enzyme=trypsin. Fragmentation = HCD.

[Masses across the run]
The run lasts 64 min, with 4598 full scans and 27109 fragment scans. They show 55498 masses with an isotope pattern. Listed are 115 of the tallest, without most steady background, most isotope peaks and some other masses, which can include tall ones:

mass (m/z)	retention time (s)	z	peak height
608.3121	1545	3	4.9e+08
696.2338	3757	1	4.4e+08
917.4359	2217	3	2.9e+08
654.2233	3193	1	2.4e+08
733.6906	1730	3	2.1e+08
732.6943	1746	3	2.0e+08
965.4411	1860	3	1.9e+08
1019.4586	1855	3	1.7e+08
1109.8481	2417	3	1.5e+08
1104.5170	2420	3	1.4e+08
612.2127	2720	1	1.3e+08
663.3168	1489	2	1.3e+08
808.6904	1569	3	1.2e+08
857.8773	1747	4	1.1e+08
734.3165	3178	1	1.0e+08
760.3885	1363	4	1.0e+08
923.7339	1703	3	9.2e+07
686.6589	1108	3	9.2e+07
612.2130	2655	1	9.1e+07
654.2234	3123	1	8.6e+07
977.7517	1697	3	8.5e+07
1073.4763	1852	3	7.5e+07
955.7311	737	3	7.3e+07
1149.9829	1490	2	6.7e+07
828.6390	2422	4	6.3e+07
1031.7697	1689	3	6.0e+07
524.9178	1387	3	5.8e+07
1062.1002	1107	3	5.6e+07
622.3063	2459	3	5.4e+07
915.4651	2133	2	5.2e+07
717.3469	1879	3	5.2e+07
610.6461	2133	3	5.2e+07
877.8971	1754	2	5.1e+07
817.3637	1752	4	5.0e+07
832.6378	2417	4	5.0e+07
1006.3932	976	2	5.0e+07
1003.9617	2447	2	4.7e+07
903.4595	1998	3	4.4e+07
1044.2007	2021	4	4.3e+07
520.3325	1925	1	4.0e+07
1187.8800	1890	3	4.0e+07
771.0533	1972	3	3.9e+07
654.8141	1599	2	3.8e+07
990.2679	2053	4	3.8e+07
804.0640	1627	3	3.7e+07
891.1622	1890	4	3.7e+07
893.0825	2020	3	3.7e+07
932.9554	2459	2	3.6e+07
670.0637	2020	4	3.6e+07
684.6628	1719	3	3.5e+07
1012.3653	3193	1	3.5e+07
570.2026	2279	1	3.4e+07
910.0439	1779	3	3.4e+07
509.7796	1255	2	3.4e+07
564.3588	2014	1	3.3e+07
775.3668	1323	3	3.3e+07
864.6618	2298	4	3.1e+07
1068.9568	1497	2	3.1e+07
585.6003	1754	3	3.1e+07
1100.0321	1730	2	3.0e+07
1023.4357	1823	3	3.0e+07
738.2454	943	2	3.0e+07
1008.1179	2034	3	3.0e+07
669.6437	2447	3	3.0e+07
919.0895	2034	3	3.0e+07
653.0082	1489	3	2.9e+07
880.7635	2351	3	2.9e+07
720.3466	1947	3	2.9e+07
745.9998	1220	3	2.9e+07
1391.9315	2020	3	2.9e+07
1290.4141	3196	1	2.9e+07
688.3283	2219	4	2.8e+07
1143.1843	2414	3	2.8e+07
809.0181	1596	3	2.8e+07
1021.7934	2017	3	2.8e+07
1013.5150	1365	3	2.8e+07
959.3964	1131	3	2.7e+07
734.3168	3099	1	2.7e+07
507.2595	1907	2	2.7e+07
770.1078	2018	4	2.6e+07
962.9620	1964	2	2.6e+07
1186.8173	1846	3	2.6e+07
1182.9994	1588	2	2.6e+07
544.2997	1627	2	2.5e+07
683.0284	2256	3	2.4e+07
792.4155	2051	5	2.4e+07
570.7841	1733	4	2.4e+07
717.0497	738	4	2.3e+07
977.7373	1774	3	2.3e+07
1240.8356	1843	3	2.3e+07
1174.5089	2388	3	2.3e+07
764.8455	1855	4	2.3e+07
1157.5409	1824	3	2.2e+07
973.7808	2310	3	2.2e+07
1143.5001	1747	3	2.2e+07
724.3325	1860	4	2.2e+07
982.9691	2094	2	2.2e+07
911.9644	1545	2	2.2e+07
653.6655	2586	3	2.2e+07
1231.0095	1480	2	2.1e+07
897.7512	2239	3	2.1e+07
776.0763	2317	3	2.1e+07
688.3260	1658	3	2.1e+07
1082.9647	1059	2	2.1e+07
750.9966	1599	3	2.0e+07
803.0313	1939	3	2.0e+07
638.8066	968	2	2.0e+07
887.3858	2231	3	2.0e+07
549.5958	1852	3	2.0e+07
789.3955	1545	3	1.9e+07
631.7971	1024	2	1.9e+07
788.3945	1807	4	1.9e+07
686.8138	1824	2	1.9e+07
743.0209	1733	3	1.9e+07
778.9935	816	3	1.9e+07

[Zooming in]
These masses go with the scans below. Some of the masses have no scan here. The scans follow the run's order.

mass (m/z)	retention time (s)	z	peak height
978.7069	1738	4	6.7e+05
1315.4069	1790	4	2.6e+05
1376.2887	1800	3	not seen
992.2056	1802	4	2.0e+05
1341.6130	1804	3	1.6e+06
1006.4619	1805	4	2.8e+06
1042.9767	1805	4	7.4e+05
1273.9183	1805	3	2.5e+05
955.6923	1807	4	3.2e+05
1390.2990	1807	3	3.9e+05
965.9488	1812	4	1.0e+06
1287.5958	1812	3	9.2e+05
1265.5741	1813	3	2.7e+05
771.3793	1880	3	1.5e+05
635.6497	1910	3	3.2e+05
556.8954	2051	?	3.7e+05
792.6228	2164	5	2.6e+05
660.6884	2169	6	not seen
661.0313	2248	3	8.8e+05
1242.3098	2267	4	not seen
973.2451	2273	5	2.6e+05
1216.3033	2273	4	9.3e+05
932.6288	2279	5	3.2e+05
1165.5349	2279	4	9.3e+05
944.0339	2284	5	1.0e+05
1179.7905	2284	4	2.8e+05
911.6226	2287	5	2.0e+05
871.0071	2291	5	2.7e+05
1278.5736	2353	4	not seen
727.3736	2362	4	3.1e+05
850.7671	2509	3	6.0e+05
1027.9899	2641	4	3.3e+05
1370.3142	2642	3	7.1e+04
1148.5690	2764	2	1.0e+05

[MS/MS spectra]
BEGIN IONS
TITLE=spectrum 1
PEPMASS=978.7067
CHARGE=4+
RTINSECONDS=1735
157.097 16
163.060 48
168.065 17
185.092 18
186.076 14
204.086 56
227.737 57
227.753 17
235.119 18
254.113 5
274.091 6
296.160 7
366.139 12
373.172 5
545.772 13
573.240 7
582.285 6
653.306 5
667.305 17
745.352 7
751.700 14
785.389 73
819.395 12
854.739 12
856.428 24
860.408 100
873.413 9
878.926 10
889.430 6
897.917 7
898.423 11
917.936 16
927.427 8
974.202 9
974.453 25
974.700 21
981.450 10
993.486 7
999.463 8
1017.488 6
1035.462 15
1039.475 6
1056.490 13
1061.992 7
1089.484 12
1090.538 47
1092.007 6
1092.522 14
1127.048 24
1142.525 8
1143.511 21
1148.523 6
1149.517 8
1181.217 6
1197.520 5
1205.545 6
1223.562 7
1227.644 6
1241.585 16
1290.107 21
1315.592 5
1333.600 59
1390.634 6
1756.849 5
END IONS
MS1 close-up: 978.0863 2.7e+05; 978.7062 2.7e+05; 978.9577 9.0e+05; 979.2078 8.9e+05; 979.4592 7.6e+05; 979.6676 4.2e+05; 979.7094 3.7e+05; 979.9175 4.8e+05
Peak identities: 785.389 -> y9; 856.428 -> y10; 993.486 -> y11; 1090.538 -> y12; 545.772 -> y12(2+); 889.430 -> y18(2+); 917.936 -> y19(2+); 999.463 -> y20(2+); 1056.490 -> y21(2+); 1092.007 -> y22(2+); 1142.525 -> y23(2+); 1241.585 -> y25(2+); 1290.107 -> y26(2+); 860.408 -> y26(3+); 185.092 -> b2; 373.172 -> b4; 898.423 -> b9; 1148.523 -> b11; 1205.545 -> b12; 1333.600 -> b13; 667.305 -> b13(2+); 1039.475 -> b20(2+); 254.113 -> b3-H2O; 1315.592 -> b13-H2O; 157.097 -> a2; 974.202 -> prec-H2O(4+); 974.453 -> prec-NH3(4+); 235.119 -> int(PH); 296.160 -> int(PPT); 582.285 -> int(PPTTAN); 974.700 -> prec-NH3(4+) 13C; 1149.517 -> b11 13C
Peptide: SPSTSSTIHSYGQPPTTANYGSQTEELPHAPSGPAGSGR, probability 90%

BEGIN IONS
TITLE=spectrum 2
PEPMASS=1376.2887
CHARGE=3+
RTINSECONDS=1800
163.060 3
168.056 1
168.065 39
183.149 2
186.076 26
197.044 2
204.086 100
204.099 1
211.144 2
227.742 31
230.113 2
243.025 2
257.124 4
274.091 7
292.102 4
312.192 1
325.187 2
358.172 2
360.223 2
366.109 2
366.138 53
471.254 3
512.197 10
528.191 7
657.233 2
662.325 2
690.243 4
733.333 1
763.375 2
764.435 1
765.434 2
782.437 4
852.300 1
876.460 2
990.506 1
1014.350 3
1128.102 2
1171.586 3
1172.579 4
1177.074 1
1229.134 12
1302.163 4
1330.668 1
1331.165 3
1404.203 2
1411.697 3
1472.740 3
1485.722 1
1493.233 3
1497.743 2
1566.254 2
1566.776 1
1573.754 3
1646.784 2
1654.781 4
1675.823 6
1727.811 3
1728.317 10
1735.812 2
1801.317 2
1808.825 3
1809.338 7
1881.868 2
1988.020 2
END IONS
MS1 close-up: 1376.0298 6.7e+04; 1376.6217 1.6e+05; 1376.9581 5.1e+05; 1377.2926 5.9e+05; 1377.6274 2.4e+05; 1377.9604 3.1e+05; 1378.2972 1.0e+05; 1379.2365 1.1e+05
Peak identities: 662.325 -> y5; 763.375 -> y6; 876.460 -> y7; 990.506 -> y8; 1472.740 -> y13; 471.254 -> b4; 782.437 -> b7; 325.187 -> b3-H2O; 764.435 -> b7-H2O; 168.065 -> HexNAc-2H2O; 186.076 -> HexNAc-H2O; 204.086 -> HexNAc; 274.091 -> NeuAc-H2O; 292.102 -> NeuAc; 366.138 -> HexHexNAc; 528.191 -> Hex2HexNAc; 657.233 -> HexHexNAcNeuAc; 1229.134 -> Y1(2+); 1330.668 -> Y2(2+); 1411.697 -> Y3(2+); 1573.754 -> Y5(2+); 183.149 -> int(PL-CO); 211.144 -> int(PL); 230.113 -> int(TQ); 257.124 -> int(QQ); 312.192 -> int(PLT); 358.172 -> int(TQQ); 1331.165 -> Y2(2+) 13C
Peptide: ITQQPLTPASQVNLTC(cam)QVQK, glycosylated (about 1873 Da of glycan, composition uncertain), probability 90%

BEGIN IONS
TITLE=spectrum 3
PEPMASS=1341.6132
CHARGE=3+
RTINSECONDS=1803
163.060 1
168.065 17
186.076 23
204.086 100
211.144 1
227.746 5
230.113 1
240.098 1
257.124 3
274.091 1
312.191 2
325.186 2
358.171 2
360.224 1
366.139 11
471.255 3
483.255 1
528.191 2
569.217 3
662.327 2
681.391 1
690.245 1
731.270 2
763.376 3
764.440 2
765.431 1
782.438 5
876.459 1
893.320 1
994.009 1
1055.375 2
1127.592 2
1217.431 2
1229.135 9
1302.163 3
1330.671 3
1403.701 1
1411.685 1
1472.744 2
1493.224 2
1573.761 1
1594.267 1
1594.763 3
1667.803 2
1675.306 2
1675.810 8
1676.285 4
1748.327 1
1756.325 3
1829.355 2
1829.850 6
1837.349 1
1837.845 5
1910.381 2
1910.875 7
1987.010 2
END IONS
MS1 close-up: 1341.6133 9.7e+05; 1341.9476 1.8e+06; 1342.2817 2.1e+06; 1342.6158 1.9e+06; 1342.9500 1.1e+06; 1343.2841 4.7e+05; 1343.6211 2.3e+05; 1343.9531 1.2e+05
Peak identities: 662.327 -> y5; 763.376 -> y6; 876.459 -> y7; 1472.744 -> y13; 471.255 -> b4; 681.391 -> b6; 782.438 -> b7; 325.186 -> b3-H2O; 168.065 -> HexNAc-2H2O; 186.076 -> HexNAc-H2O; 204.086 -> HexNAc; 366.139 -> HexHexNAc; 528.191 -> Hex2HexNAc; 1127.592 -> Y0(2+); 1229.135 -> Y1(2+); 1302.163 -> Y1+Fuc(2+); 1330.671 -> Y2(2+); 1403.701 -> Y2+Fuc(2+); 1573.761 -> Y5(2+); 211.144 -> int(PL); 230.113 -> int(TQ); 257.124 -> int(QQ); 312.191 -> int(PLT); 358.171 -> int(TQQ); 483.255 -> int(PASQV)
Peptide: ITQQPLTPASQVN(HexNAc4Hex5Fuc1)LTC(cam)QVQK, probability 90%

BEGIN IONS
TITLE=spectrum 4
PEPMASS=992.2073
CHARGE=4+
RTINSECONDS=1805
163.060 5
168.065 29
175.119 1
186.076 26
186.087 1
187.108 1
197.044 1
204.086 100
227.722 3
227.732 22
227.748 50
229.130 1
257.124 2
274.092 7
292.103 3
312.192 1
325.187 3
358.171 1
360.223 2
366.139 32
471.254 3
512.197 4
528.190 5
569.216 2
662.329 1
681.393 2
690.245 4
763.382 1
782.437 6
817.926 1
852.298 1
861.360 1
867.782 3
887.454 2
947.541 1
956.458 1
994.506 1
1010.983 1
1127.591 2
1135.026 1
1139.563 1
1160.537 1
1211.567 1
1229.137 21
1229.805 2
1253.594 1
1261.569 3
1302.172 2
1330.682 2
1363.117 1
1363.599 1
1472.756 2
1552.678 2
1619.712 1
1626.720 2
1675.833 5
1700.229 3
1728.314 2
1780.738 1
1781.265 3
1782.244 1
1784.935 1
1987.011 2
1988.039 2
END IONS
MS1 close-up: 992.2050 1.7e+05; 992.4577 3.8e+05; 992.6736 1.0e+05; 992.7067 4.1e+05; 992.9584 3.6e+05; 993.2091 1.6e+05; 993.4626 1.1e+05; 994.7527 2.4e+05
Peak identities: 662.329 -> y5; 763.382 -> y6; 1472.756 -> y13; 471.254 -> b4; 681.393 -> b6; 782.437 -> b7; 325.187 -> b3-H2O; 168.065 -> HexNAc-2H2O; 186.076 -> HexNAc-H2O; 204.086 -> HexNAc; 366.139 -> HexHexNAc; 512.197 -> HexHexNAcFuc; 528.190 -> Hex2HexNAc; 887.454 -> Y2(3+); 1127.591 -> Y0(2+); 1229.137 -> Y1(2+); 1302.172 -> Y1+Fuc(2+); 1330.682 -> Y2(2+); 229.130 -> int(QQ-CO); 257.124 -> int(QQ); 312.192 -> int(PLT); 358.171 -> int(TQQ)
Peptide: ITQQPLTPASQVNLTC(cam)QVQK carrying about 1712 Da of N-glycan of unsettled composition, probability 90%

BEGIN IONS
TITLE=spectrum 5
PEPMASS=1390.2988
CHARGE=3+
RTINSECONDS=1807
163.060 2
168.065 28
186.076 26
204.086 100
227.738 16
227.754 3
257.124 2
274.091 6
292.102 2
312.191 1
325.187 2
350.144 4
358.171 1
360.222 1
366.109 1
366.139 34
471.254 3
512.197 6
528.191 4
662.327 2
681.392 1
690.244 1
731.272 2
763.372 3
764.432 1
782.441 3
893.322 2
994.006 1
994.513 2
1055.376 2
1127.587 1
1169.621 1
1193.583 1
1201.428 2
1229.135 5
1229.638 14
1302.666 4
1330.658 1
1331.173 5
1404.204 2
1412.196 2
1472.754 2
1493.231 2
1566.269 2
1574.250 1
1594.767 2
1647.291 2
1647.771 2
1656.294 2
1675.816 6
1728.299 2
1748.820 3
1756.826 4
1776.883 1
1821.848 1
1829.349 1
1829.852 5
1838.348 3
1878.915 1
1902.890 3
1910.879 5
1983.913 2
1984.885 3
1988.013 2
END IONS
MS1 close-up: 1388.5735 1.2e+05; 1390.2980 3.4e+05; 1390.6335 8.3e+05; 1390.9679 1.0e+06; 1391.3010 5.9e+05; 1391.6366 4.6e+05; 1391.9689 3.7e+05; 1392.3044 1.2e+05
Peak identities: 662.327 -> y5; 763.372 -> y6; 1472.754 -> y13; 471.254 -> b4; 681.392 -> b6; 782.441 -> b7; 325.187 -> b3-H2O; 764.432 -> b7-H2O; 168.065 -> HexNAc-2H2O; 186.076 -> HexNAc-H2O; 204.086 -> HexNAc; 366.139 -> HexHexNAc; 512.197 -> HexHexNAcFuc; 528.191 -> Hex2HexNAc; 1127.587 -> Y0(2+); 1229.135 -> Y1(2+); 1330.658 -> Y2(2+); 257.124 -> int(QQ); 312.191 -> int(PLT); 358.171 -> int(TQQ)
Peptide: ITQQPLTPASQVNLTC(cam)QVQK, glycosylated (about 1915 Da of glycan, composition uncertain), probability 90%

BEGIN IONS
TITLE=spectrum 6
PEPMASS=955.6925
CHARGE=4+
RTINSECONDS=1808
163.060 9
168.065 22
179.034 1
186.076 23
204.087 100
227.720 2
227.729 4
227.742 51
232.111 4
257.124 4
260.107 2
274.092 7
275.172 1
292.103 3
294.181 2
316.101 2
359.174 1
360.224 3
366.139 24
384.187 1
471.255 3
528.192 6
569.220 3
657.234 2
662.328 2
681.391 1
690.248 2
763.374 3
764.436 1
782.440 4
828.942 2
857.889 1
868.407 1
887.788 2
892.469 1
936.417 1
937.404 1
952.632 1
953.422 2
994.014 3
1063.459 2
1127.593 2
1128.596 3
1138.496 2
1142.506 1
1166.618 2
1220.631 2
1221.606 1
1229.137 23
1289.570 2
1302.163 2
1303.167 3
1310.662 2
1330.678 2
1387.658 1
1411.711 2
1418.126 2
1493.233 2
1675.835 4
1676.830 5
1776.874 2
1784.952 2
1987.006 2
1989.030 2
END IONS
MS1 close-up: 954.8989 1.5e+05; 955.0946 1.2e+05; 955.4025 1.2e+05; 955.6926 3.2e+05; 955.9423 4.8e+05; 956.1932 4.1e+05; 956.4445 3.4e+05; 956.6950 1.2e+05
Peak identities: 275.172 -> y2; 662.328 -> y5; 763.374 -> y6; 892.469 -> y16(2+); 471.255 -> b4; 681.391 -> b6; 782.440 -> b7; 168.065 -> HexNAc-2H2O; 186.076 -> HexNAc-H2O; 204.087 -> HexNAc; 366.139 -> HexHexNAc; 528.192 -> Hex2HexNAc; 1127.593 -> Y0(2+); 1229.137 -> Y1(2+); 1302.163 -> Y1+Fuc(2+); 1330.678 -> Y2(2+); 1411.711 -> Y3(2+); 257.124 -> int(QQ); 384.187 -> int(PASQ)
Peptide: ITQQPLTPASQVNLTC(cam)QVQK plus an N-glycan near 1566 Da; its composition is open, probability 90%

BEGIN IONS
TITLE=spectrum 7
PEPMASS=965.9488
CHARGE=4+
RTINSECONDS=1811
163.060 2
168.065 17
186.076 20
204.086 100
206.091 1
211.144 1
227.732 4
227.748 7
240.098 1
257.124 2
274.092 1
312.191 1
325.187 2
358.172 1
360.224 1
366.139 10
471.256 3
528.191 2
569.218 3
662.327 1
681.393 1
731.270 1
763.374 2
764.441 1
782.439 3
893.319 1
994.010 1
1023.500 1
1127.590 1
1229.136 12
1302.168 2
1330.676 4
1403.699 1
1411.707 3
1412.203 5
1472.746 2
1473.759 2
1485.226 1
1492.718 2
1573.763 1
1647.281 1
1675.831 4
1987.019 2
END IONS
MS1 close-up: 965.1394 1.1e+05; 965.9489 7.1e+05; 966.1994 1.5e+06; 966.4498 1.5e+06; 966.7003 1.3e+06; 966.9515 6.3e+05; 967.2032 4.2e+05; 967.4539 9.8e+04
Peak identities: 662.327 -> y5; 763.374 -> y6; 1472.746 -> y13; 471.256 -> b4; 681.393 -> b6; 782.439 -> b7; 325.187 -> b3-H2O; 168.065 -> HexNAc-2H2O; 186.076 -> HexNAc-H2O; 204.086 -> HexNAc; 366.139 -> HexHexNAc; 528.191 -> Hex2HexNAc; 1127.590 -> Y0(2+); 1229.136 -> Y1(2+); 1302.168 -> Y1+Fuc(2+); 1330.676 -> Y2(2+); 1403.699 -> Y2+Fuc(2+); 1411.707 -> Y3(2+); 1492.718 -> Y4(2+); 1573.763 -> Y5(2+); 211.144 -> int(PL); 257.124 -> int(QQ); 312.191 -> int(PLT); 358.172 -> int(TQQ); 1412.203 -> Y3(2+) 13C; 1473.759 -> y13 13C
Peptide: ITQQPLTPASQVN(HexNAc4Hex4Fuc1)LTC(cam)QVQK, probability 90%

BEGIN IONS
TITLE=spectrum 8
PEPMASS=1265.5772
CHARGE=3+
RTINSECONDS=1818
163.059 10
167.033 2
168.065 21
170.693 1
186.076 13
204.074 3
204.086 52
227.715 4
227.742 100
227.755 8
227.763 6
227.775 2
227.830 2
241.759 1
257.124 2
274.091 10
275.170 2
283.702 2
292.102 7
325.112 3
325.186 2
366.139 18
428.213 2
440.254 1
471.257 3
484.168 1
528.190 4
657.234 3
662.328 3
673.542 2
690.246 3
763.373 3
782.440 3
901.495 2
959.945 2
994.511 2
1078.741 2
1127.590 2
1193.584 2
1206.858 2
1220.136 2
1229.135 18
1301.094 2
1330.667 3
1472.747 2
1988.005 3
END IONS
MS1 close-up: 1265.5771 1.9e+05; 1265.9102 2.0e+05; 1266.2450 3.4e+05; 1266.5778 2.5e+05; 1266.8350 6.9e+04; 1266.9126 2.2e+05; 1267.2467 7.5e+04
Peak identities: 275.170 -> y2; 662.328 -> y5; 763.373 -> y6; 1472.747 -> y13; 471.257 -> b4; 782.440 -> b7; 325.186 -> b3-H2O; 168.065 -> HexNAc-2H2O; 186.076 -> HexNAc-H2O; 204.086 -> HexNAc; 366.139 -> HexHexNAc; 528.190 -> Hex2HexNAc; 1127.590 -> Y0(2+); 1229.135 -> Y1(2+); 1330.667 -> Y2(2+); 257.124 -> int(QQ)
Peptide: ITQQPLTPASQVNLTC(cam)QVQK, glycosylated (about 1541 Da of glycan, composition uncertain), probability 90%

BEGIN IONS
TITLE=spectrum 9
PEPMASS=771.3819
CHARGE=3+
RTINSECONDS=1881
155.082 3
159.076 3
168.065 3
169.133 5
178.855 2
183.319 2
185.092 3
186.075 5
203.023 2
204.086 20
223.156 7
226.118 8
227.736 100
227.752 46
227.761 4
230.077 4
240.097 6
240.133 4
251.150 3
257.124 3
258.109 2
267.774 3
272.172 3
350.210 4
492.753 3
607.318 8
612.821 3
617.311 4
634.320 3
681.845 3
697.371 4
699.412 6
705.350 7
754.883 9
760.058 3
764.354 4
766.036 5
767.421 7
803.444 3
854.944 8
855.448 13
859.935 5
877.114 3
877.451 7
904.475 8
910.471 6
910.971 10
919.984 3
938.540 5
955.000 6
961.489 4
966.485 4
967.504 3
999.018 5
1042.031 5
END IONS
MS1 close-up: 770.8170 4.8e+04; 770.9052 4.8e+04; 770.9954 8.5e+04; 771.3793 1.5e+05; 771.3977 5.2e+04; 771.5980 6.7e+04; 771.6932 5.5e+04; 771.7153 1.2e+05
Peak identities: 705.350 -> y13(2+); 754.883 -> y14(2+); 854.944 -> y16(2+); 904.475 -> y17(2+); 955.000 -> y18(2+); 1042.031 -> y20(2+); 230.077 -> b2; 855.448 -> y16(2+) 13C
Peptide: DNSSTVSIVGRPVAVSC(cam)SYTGR, probability 90%

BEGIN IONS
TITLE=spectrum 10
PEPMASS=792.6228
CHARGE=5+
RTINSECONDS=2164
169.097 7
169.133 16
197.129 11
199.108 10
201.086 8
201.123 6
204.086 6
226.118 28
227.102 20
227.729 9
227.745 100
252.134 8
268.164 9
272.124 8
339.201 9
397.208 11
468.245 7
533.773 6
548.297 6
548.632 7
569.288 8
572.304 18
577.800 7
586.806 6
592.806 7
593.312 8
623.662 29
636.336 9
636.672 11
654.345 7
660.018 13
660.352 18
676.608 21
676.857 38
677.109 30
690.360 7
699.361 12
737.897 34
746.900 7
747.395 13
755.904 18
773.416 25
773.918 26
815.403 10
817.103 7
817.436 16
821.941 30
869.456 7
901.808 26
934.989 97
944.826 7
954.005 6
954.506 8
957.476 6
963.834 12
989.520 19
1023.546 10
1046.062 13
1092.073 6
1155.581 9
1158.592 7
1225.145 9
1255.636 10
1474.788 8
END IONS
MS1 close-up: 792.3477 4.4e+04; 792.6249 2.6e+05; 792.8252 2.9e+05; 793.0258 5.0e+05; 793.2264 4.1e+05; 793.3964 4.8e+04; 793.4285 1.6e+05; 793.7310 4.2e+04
Peak identities: 572.304 -> y5; 1023.546 -> y10; 1474.788 -> y14; 737.897 -> y14(2+); 773.416 -> y15(2+); 821.941 -> y16(2+); 548.297 -> y16(3+); 934.989 -> y18(2+); 623.662 -> y18(3+); 1225.145 -> y24(2+); 817.103 -> y24(3+); 226.118 -> b2; 586.806 -> b12(2+); 699.361 -> b14(2+); 755.904 -> b15(2+); 954.005 -> b19(2+); 989.520 -> b20(2+); 1046.062 -> b21(2+); 201.123 -> y2-NH3; 815.403 -> b8-NH3; 1155.581 -> b12-NH3; 577.800 -> b12-H2O(2+); 690.360 -> b14-H2O(2+); 746.900 -> b15-H2O(2+); 747.395 -> b15-NH3(2+); 169.097 -> int(PA); 169.133 -> int(PV-CO); 197.129 -> int(PV); 199.108 -> int(PT); 201.086 -> int(AE); 227.102 -> int(PE); 268.164 -> int(PVA); 272.124 -> int(AEA); 339.201 -> int(PQL); 397.208 -> int(PVAE); 468.245 -> int(LPEQ); 636.336 -> int(PPKEPS); 548.632 -> y16(3+) 13C; 773.918 -> y15(2+) 13C; 817.436 -> y24(3+) 13C; 954.506 -> b19(2+) 13C
Peptide: QPTLHGPTPATAPQLPVAEALPEPAPPKEPSGPLPEQAK, probability 90%

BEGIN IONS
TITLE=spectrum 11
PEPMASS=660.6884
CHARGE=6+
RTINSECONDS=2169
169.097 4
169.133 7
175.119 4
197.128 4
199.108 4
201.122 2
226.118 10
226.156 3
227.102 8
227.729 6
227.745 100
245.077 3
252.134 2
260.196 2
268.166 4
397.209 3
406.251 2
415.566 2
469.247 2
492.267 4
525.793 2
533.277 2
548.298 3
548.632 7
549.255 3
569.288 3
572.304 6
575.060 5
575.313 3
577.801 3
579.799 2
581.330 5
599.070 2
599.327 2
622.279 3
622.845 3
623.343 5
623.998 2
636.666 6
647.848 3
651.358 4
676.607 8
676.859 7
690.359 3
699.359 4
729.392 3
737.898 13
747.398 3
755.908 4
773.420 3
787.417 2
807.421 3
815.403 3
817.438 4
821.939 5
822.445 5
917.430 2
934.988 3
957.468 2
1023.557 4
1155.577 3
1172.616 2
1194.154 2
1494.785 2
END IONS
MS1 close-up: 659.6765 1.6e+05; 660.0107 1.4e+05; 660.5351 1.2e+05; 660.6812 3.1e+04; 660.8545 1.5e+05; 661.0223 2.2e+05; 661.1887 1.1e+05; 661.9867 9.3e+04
Same neutral mass as scan 10, in a different charge state and at about the same time. Shared peaks include that scan's b15(2+), y5, y10, y14(2+), y15(2+), y16(2+), y16(3+) and y18(2+).
Peak identities: 572.304 -> y5; 1023.557 -> y10; 737.898 -> y14(2+); 492.267 -> y14(3+); 773.420 -> y15(2+); 821.939 -> y16(2+); 548.298 -> y16(3+); 934.988 -> y18(2+); 226.118 -> b2; 1172.616 -> b12; 699.359 -> b14(2+); 755.908 -> b15(2+); 201.122 -> y2-NH3; 822.445 -> y8-NH3; 729.392 -> y14-NH3(2+); 815.403 -> b8-NH3; 1155.577 -> b12-NH3; 577.801 -> b12-H2O(2+); 690.359 -> b14-H2O(2+); 747.398 -> b15-NH3(2+); 268.166 -> int(PVA); 397.209 -> int(PVAE); 581.330 -> int(PVAEAL)
Peptide: QPTLHGPTPATAPQLPVAEALPEPAPPKEPSGPLPEQAK, probability 90%

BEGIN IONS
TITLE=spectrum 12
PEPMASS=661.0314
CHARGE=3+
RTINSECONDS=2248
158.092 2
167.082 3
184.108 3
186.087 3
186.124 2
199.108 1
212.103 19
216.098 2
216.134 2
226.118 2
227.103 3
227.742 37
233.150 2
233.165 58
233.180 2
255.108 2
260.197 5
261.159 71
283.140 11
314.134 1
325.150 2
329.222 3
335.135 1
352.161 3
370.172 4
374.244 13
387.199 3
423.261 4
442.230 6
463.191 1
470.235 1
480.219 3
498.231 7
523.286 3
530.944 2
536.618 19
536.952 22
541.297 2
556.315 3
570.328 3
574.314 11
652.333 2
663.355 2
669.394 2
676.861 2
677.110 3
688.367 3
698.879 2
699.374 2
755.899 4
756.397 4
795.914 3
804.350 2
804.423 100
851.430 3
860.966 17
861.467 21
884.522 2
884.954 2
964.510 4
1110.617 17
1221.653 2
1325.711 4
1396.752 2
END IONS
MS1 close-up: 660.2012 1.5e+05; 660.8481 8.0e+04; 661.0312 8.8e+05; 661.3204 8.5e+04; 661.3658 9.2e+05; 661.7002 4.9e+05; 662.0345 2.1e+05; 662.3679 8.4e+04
Peak identities: 260.197 -> y2; 423.261 -> y3; 570.328 -> y4; 669.394 -> y5; 884.522 -> y7; 1110.617 -> y9; 1325.711 -> y11; 663.355 -> y11(2+); 1396.752 -> y12; 698.879 -> y12(2+); 755.899 -> y13(2+); 804.423 -> y14(2+); 536.618 -> y14(3+); 860.966 -> y15(2+); 574.314 -> y15(3+); 261.159 -> b2; 374.244 -> b3; 1221.653 -> y10-NH3; 795.914 -> y14-NH3(2+); 233.165 -> a2; 158.092 -> int(NA-CO); 184.108 -> int(PN-CO); 186.087 -> int(NA); 199.108 -> int(PE-CO); 212.103 -> int(PN); 216.098 -> int(SQ); 216.134 -> int(SK); 226.118 -> int(QP); 227.103 -> int(PE); 283.140 -> int(PNA); 314.134 -> int(PES); 370.172 -> int(PNAS); 442.230 -> int(PESK); 498.231 -> int(PNASQ); 541.297 -> int(PESKV); 688.367 -> int(PESKVF); 536.952 -> y14(3+) 13C; 756.397 -> y13(2+) 13C; 861.467 -> y15(2+) 13C
Peptide: FLIPNASQPESKVFYLK, probability 99%

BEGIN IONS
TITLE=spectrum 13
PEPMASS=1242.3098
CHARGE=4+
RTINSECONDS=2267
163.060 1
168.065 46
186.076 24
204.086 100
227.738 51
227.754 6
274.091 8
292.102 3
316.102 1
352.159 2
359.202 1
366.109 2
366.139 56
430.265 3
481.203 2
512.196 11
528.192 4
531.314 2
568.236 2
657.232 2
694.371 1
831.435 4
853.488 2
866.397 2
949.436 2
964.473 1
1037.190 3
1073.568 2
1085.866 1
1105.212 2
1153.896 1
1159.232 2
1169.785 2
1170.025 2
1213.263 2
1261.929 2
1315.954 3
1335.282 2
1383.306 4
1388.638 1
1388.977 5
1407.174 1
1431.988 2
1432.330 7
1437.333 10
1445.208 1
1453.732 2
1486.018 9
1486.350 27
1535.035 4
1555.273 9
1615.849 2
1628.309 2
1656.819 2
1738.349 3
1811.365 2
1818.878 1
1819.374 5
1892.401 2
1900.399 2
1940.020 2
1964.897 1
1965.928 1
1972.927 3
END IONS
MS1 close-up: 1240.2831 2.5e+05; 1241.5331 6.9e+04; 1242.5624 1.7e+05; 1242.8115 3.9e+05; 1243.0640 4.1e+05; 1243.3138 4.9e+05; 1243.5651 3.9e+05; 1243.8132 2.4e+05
Peak identities: 430.265 -> y4; 531.314 -> y5; 694.371 -> y6; 831.435 -> y7; 1073.568 -> y9; 1615.849 -> y14; 1940.020 -> y17; 352.159 -> b3; 481.203 -> b4; 568.236 -> b5; 866.397 -> b8; 949.436 -> b9-H2O; 168.065 -> HexNAc-2H2O; 186.076 -> HexNAc-H2O; 204.086 -> HexNAc; 274.091 -> NeuAc-H2O; 292.102 -> NeuAc; 366.139 -> HexHexNAc; 512.196 -> HexHexNAcFuc; 528.192 -> Hex2HexNAc; 657.232 -> HexHexNAcNeuAc; 1037.190 -> Y1(3+); 1085.866 -> Y1+Fuc(3+); 1453.732 -> Y0(2+); 1555.273 -> Y1(2+); 1628.309 -> Y1+Fuc(2+); 1656.819 -> Y2(2+); 1818.878 -> Y4(2+); 1819.374 -> Y4(2+) 13C
Peptide: VDHESLN(HexNAc4Hex5Fuc1NeuAc1)ATPQVAMQVLEIHYTPSVK, probability 90%

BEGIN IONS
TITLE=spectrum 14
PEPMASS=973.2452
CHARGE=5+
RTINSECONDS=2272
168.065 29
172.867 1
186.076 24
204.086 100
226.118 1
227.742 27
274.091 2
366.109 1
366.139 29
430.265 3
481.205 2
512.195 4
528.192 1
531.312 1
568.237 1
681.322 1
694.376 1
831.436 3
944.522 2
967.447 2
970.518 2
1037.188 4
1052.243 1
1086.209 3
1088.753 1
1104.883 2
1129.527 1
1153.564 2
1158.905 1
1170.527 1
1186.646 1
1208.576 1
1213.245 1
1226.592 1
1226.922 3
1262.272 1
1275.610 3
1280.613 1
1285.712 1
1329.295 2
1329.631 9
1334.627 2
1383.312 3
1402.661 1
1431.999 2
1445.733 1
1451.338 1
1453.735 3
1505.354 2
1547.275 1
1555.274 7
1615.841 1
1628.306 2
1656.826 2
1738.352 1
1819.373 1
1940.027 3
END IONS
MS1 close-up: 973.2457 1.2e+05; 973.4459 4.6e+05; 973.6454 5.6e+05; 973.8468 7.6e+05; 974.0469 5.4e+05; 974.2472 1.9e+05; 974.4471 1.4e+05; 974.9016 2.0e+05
Peak identities: 430.265 -> y4; 531.312 -> y5; 694.376 -> y6; 831.436 -> y7; 944.522 -> y8; 1186.646 -> y10; 1285.712 -> y11; 1615.841 -> y14; 1940.027 -> y17; 970.518 -> y17(2+); 481.205 -> b4; 568.237 -> b5; 681.322 -> b6; 967.447 -> b9; 168.065 -> HexNAc-2H2O; 186.076 -> HexNAc-H2O; 204.086 -> HexNAc; 366.139 -> HexHexNAc; 512.195 -> HexHexNAcFuc; 528.192 -> Hex2HexNAc; 1037.188 -> Y1(3+); 1104.883 -> Y2(3+); 1153.564 -> Y2+Fuc(3+); 1158.905 -> Y3(3+); 1453.735 -> Y0(2+); 1555.274 -> Y1(2+); 1628.306 -> Y1+Fuc(2+); 1656.826 -> Y2(2+); 226.118 -> int(PQ)
Peptide: VDHESLNATPQVAMQVLEIHYTPSVK with an N-glycan of about 1956 Da, composition not settled, probability 90%

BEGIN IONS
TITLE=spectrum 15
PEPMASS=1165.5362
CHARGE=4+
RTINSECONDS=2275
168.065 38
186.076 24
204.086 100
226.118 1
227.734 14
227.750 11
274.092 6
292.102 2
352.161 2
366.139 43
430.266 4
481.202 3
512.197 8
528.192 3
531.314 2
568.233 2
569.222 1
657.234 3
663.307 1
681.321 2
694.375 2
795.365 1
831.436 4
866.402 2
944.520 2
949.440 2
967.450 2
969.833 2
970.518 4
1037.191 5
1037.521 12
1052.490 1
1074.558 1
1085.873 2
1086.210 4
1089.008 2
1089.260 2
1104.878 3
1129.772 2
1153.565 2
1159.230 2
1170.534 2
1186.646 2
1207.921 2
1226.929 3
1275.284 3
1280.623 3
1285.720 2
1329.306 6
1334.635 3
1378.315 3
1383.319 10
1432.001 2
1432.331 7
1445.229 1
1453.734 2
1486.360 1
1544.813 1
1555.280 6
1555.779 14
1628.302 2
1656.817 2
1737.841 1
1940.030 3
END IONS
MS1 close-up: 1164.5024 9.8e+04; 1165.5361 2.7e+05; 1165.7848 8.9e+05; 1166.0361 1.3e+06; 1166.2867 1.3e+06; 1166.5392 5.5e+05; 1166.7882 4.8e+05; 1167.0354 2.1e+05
Peak identities: 430.266 -> y4; 531.314 -> y5; 694.375 -> y6; 831.436 -> y7; 944.520 -> y8; 1186.646 -> y10; 1285.720 -> y11; 1544.813 -> y13; 1940.030 -> y17; 970.518 -> y17(2+); 352.161 -> b3; 481.202 -> b4; 568.233 -> b5; 681.321 -> b6; 795.365 -> b7; 866.402 -> b8; 967.450 -> b9; 663.307 -> b6-H2O; 949.440 -> b9-H2O; 168.065 -> HexNAc-2H2O; 186.076 -> HexNAc-H2O; 204.086 -> HexNAc; 366.139 -> HexHexNAc; 512.197 -> HexHexNAcFuc; 528.192 -> Hex2HexNAc; 1037.191 -> Y1(3+); 1085.873 -> Y1+Fuc(3+); 1104.878 -> Y2(3+); 1153.565 -> Y2+Fuc(3+); 1453.734 -> Y0(2+); 1555.280 -> Y1(2+); 1628.302 -> Y1+Fuc(2+); 1656.817 -> Y2(2+); 1737.841 -> Y3(2+); 226.118 -> int(PQ); 1037.521 -> Y1(3+) 13C; 1086.210 -> Y1+Fuc(3+) 13C; 1555.779 -> Y1(2+) 13C
Peptide: VDHESLNATPQVAMQVLEIHYTPSVK plus an N-glycan near 1753 Da; its composition is open, probability 90%

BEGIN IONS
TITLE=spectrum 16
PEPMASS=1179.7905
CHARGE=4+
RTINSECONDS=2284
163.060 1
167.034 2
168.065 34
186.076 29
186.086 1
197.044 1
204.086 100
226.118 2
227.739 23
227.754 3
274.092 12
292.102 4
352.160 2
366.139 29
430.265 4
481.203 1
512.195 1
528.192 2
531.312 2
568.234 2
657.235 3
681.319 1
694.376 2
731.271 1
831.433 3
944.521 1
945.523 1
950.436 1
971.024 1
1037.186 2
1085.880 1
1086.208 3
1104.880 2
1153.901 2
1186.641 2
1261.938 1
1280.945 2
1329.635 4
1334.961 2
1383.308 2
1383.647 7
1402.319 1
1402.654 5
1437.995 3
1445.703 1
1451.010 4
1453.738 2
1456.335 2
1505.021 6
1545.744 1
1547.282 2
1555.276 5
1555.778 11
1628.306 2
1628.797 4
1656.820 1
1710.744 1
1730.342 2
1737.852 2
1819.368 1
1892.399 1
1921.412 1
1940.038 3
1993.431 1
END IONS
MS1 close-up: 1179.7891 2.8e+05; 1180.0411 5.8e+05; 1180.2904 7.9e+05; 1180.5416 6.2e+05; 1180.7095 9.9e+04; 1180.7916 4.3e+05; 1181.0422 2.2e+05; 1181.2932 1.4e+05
Peak identities: 430.265 -> y4; 531.312 -> y5; 694.376 -> y6; 831.433 -> y7; 944.521 -> y8; 1186.641 -> y10; 1940.038 -> y17; 352.160 -> b3; 481.203 -> b4; 568.234 -> b5; 681.319 -> b6; 168.065 -> HexNAc-2H2O; 186.076 -> HexNAc-H2O; 204.086 -> HexNAc; 366.139 -> HexHexNAc; 512.195 -> HexHexNAcFuc; 528.192 -> Hex2HexNAc; 1037.186 -> Y1(3+); 1085.880 -> Y1+Fuc(3+); 1104.880 -> Y2(3+); 1453.738 -> Y0(2+); 1555.276 -> Y1(2+); 1628.306 -> Y1+Fuc(2+); 1656.820 -> Y2(2+); 1737.852 -> Y3(2+); 186.086 -> int(NA); 226.118 -> int(PQ); 945.523 -> y8 13C; 1086.208 -> Y1+Fuc(3+) 13C; 1555.778 -> Y1(2+) 13C; 1628.797 -> Y1+Fuc(2+) 13C
Peptide: VDHESLNATPQVAMQVLEIHYTPSVK carrying about 1810 Da of N-glycan of unsettled composition, probability 90%

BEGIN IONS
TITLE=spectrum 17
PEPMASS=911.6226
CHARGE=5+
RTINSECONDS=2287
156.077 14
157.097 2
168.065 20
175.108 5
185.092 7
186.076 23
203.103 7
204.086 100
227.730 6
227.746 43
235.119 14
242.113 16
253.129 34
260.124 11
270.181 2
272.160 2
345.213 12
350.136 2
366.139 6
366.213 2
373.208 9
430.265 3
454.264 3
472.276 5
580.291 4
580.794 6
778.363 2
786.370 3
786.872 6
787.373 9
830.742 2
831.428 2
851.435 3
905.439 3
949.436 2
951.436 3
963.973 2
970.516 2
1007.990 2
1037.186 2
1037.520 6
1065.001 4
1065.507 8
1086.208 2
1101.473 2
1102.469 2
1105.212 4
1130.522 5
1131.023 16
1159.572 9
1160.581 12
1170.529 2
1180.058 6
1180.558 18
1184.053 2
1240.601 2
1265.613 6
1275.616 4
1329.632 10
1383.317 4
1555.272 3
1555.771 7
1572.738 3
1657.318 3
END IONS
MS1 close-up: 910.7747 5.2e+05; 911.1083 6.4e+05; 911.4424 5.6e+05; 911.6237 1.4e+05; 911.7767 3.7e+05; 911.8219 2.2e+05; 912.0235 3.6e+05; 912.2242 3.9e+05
Peak identities: no assignments
Peptide: unidentified

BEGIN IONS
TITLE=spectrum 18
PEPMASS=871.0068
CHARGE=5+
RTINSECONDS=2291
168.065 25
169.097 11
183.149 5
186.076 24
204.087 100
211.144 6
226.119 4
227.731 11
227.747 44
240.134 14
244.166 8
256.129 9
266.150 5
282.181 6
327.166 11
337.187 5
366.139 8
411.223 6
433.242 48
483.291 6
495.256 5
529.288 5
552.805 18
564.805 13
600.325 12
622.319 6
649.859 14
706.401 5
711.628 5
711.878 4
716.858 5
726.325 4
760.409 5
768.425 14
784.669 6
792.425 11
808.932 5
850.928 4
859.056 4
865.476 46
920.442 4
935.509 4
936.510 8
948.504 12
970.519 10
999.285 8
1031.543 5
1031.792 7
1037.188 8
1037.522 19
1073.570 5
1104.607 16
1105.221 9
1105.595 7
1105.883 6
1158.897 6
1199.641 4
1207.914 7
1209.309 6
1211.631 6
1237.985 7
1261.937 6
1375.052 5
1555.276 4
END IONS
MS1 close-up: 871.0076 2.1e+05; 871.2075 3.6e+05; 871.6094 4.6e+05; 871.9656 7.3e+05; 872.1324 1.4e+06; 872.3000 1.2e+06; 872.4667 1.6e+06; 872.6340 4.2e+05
Peak identities: no assignments
Peptide: no reliable match

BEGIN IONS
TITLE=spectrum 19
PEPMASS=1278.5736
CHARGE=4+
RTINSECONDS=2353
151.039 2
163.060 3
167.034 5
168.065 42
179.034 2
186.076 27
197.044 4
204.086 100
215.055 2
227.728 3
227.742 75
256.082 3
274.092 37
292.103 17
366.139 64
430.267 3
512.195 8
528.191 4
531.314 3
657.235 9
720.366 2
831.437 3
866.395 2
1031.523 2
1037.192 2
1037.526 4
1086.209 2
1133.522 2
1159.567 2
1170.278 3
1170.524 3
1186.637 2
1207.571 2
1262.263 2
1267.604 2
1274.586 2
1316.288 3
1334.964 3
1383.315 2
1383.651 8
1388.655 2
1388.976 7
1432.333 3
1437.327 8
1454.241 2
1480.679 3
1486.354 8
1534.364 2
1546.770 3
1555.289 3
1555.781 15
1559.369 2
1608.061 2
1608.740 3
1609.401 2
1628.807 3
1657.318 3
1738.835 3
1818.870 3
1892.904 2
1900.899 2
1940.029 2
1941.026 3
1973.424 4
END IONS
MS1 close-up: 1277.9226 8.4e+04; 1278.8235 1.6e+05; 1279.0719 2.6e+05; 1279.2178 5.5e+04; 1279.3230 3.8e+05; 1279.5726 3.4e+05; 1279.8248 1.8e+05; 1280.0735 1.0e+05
Peak identities: 430.267 -> y4; 531.314 -> y5; 831.437 -> y7; 1186.637 -> y10; 1940.029 -> y17; 866.395 -> b8; 1274.586 -> b12-NH3; 168.065 -> HexNAc-2H2O; 186.076 -> HexNAc-H2O; 204.086 -> HexNAc; 274.092 -> NeuAc-H2O; 292.103 -> NeuAc; 366.139 -> HexHexNAc; 528.191 -> Hex2HexNAc; 657.235 -> HexHexNAcNeuAc; 1037.192 -> Y1(3+); 1555.289 -> Y1(2+); 1818.870 -> Y4(2+); 1037.526 -> Y1(3+) 13C; 1941.026 -> y17 13C
Peptide: VDHESLNATPQVAMQVLEIHYTPSVK, glycosylated (about 2205 Da of glycan, composition uncertain), probability 90%

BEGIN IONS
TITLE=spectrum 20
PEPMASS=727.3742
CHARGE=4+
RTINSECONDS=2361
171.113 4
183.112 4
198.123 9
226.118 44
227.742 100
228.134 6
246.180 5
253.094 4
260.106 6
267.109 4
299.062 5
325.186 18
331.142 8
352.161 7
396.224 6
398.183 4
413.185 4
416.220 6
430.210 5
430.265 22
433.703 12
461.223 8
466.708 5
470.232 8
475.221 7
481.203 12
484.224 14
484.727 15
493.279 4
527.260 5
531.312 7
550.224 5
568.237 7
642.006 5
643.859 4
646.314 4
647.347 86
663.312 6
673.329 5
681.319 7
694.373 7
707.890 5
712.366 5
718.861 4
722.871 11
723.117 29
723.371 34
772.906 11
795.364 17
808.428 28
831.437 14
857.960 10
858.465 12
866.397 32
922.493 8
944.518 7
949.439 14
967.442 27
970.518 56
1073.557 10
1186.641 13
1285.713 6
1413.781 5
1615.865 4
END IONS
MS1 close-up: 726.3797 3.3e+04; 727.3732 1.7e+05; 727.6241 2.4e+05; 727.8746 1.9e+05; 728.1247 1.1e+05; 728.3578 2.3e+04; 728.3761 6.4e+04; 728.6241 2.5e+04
Peak identities: 246.180 -> y2; 430.265 -> y4; 531.312 -> y5; 694.373 -> y6; 831.437 -> y7; 416.220 -> y7(2+); 944.518 -> y8; 1073.557 -> y9; 1186.641 -> y10; 396.224 -> y10(3+); 1285.713 -> y11; 1413.781 -> y12; 772.906 -> y13(2+); 1615.865 -> y14; 808.428 -> y14(2+); 857.960 -> y15(2+); 970.518 -> y17(2+); 647.347 -> y17(3+); 352.161 -> b3; 481.203 -> b4; 568.237 -> b5; 681.319 -> b6; 795.364 -> b7; 398.183 -> b7(2+); 866.397 -> b8; 433.703 -> b8(2+); 967.442 -> b9; 484.224 -> b9(2+); 646.314 -> b12(2+); 550.224 -> b5-H2O; 663.312 -> b6-H2O; 949.439 -> b9-H2O; 475.221 -> b9-H2O(2+); 673.329 -> b13-NH3(2+); 722.871 -> prec-H2O(4+); 723.117 -> prec-NH3(4+); 171.113 -> int(VA); 198.123 -> int(PQ-CO); 226.118 -> int(PQ); 228.134 -> int(LN); 253.094 -> int(DH); 260.106 -> int(MQ); 267.109 -> int(HE); 325.186 -> int(PQV); 331.142 -> int(AMQ); 430.210 -> int(QVAM); 493.279 -> int(LEIH); 527.260 -> int(PQVAM); 484.727 -> b9(2+) 13C; 723.371 -> prec-NH3(4+) 13C; 858.465 -> y15(2+) 13C
Peptide: VDHESLNATPQVAMQVLEIHYTPSVK, probability 99%

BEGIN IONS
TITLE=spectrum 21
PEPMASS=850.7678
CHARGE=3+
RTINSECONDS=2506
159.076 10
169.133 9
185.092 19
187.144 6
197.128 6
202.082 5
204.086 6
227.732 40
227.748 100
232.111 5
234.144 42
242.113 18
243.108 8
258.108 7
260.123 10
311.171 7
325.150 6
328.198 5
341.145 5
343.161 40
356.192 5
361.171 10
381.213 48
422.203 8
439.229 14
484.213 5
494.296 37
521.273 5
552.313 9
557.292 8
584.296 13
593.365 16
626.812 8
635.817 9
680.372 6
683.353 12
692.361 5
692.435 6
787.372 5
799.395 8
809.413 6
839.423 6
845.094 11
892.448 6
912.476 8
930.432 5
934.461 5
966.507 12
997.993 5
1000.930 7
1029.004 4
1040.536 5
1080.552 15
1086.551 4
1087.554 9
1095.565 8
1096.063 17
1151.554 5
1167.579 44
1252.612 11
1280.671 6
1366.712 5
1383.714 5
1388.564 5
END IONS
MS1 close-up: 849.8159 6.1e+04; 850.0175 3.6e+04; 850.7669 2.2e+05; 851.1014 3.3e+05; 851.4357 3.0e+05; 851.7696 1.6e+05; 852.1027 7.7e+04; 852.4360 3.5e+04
Peak identities: 234.144 -> y2; 381.213 -> y3; 494.296 -> y4; 593.365 -> y5; 692.435 -> y6; 966.507 -> y8; 1080.552 -> y9; 1167.579 -> y10; 584.296 -> y10(2+); 1280.671 -> y11; 1095.565 -> y19(2+); 159.076 -> b2; 260.123 -> b3; 361.171 -> b4; 557.292 -> b6; 799.395 -> b8; 912.476 -> b9; 1040.536 -> b10; 1383.714 -> b13; 1086.551 -> y19-H2O(2+); 242.113 -> b3-H2O; 343.161 -> b4-H2O; 1252.612 -> b12-H2O; 845.094 -> prec-NH3(3+); 169.133 -> int(PV-CO); 197.128 -> int(PV); 202.082 -> int(SN); 243.108 -> int(NQ); 258.108 -> int(QE); 311.171 -> int(PVN); 356.192 -> int(NQI); 439.229 -> int(PVNQ); 552.313 -> int(PVNQI); 680.372 -> int(PVNQIQ); 1096.063 -> y19(2+) 13C
Peptide: SATTPVNQIQETISNNC(cam)VVIFSK, probability 99%

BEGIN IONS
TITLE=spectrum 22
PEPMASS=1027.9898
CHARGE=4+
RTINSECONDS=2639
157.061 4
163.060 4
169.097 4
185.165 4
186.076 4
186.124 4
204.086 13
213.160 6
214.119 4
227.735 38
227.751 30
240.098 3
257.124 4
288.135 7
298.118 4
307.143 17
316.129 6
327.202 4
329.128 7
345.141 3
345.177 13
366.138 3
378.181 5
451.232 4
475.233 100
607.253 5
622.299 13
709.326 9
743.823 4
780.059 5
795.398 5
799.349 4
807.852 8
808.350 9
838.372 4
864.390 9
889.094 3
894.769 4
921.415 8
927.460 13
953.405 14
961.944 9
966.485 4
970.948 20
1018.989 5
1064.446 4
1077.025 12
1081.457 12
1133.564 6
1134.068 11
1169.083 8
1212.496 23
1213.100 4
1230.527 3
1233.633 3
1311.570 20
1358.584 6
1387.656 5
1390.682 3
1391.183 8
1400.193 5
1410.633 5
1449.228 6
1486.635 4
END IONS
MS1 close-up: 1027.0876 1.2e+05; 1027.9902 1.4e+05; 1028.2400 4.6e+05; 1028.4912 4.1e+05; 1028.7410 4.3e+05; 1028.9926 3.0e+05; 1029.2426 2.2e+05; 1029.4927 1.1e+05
Peak identities: 307.143 -> y2; 378.181 -> y3; 475.233 -> y4; 622.299 -> y5; 709.326 -> y6; 838.372 -> y7; 953.405 -> y8; 1081.457 -> y9; 1212.496 -> y10; 1311.570 -> y11; 1410.633 -> y12; 316.129 -> b2; 607.253 -> b4; 1230.527 -> b9; 1358.584 -> b10; 1486.635 -> b11; 743.823 -> b11(2+); 807.852 -> b12(2+); 864.390 -> b13(2+); 921.415 -> b14(2+); 970.948 -> b15(2+); 1077.025 -> b17(2+); 1133.564 -> b18(2+); 1169.083 -> b19(2+); 1449.228 -> b25(2+); 1064.446 -> y9-NH3; 298.118 -> b2-H2O; 799.349 -> b12-NH3(2+); 961.944 -> b15-H2O(2+); 1018.989 -> b16-NH3(2+); 1390.682 -> b24-H2O(2+); 1391.183 -> b24-NH3(2+); 288.135 -> a2; 169.097 -> int(PA); 185.165 -> int(VL-CO); 186.124 -> int(NV-CO); 213.160 -> int(VL); 214.119 -> int(NV); 257.124 -> int(QQ); 327.202 -> int(LNV); 329.128 -> int(PAC(cam)); 808.350 -> b12(2+) 13C; 1134.068 -> b18(2+) 13C
Peptide: EWYQQTHEQQQQLNVLVLASSSTVVMQDESFPAC(cam)K, probability 99%

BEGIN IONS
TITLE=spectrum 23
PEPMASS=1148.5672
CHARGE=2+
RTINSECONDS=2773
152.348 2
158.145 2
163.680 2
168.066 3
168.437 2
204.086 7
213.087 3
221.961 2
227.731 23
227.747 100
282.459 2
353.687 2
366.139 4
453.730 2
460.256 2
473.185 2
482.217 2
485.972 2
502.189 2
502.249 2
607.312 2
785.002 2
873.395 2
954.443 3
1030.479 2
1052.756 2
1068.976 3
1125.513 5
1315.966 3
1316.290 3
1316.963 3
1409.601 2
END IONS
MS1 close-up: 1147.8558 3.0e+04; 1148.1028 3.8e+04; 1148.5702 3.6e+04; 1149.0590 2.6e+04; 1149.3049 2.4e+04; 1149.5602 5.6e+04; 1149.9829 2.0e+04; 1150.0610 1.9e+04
Peak identities: 213.087 -> b2; 1030.479 -> b9
Peptide: DPVQQPHEVGTPGHSNERRR, probability 40%

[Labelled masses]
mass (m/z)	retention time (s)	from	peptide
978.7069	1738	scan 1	SPSTSSTIHSYGQPPTTANYGSQTEELPHAPSGPAGSGR
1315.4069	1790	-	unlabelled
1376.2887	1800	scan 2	ITQQPLTPASQVNLTC(cam)QVQK carrying about 1873 Da of N-glycan of unsettled composition
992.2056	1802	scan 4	ITQQPLTPASQVNLTC(cam)QVQK, glycosylated (about 1712 Da of glycan, composition uncertain)
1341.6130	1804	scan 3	ITQQPLTPASQVN(HexNAc4Hex5Fuc1)LTC(cam)QVQK
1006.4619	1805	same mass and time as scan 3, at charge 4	ITQQPLTPASQVN(HexNAc4Hex5Fuc1)LTC(cam)QVQK
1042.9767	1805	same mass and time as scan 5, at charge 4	ITQQPLTPASQVNLTC(cam)QVQK, glycosylated (about 1915 Da of glycan, composition uncertain)
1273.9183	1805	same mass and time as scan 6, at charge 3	ITQQPLTPASQVNLTC(cam)QVQK with an N-glycan of about 1566 Da, composition not settled
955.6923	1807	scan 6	ITQQPLTPASQVNLTC(cam)QVQK with an N-glycan of about 1566 Da, composition not settled
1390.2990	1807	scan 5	ITQQPLTPASQVNLTC(cam)QVQK carrying about 1915 Da of N-glycan of unsettled composition
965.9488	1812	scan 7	ITQQPLTPASQVN(HexNAc4Hex4Fuc1)LTC(cam)QVQK
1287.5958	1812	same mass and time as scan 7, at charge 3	ITQQPLTPASQVN(HexNAc4Hex4Fuc1)LTC(cam)QVQK
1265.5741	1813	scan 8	ITQQPLTPASQVNLTC(cam)QVQK plus an N-glycan near 1541 Da; its composition is open
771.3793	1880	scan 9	DNSSTVSIVGRPVAVSC(cam)SYTGR
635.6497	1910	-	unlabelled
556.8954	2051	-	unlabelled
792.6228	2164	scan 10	QPTLHGPTPATAPQLPVAEALPEPAPPKEPSGPLPEQAK
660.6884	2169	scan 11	QPTLHGPTPATAPQLPVAEALPEPAPPKEPSGPLPEQAK
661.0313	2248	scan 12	FLIPNASQPESKVFYLK
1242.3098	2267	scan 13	VDHESLN(HexNAc4Hex5Fuc1NeuAc1)ATPQVAMQVLEIHYTPSVK
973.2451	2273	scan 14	VDHESLNATPQVAMQVLEIHYTPSVK carrying about 1956 Da of N-glycan of unsettled composition
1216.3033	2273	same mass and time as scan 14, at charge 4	VDHESLNATPQVAMQVLEIHYTPSVK plus an N-glycan near 1956 Da; its composition is open
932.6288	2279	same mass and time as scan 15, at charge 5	VDHESLNATPQVAMQVLEIHYTPSVK, glycosylated (about 1753 Da of glycan, composition uncertain)
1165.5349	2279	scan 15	VDHESLNATPQVAMQVLEIHYTPSVK carrying about 1753 Da of N-glycan of unsettled composition
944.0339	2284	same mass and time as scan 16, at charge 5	VDHESLNATPQVAMQVLEIHYTPSVK with an N-glycan of about 1810 Da, composition not settled
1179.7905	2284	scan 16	VDHESLNATPQVAMQVLEIHYTPSVK with an N-glycan of about 1810 Da, composition not settled
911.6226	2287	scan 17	unlabelled
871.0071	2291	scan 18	unlabelled
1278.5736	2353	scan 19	VDHESLNATPQVAMQVLEIHYTPSVK with an N-glycan of about 2205 Da, composition not settled
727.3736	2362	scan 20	VDHESLNATPQVAMQVLEIHYTPSVK
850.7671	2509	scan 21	SATTPVNQIQETISNNC(cam)VVIFSK
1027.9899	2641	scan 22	EWYQQTHEQQQQLNVLVLASSSTVVMQDESFPAC(cam)K
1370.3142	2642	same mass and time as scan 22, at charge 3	EWYQQTHEQQQQLNVLVLASSSTVVMQDESFPAC(cam)K
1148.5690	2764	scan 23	DPVQQPHEVGTPGHSNERRR (only a guess)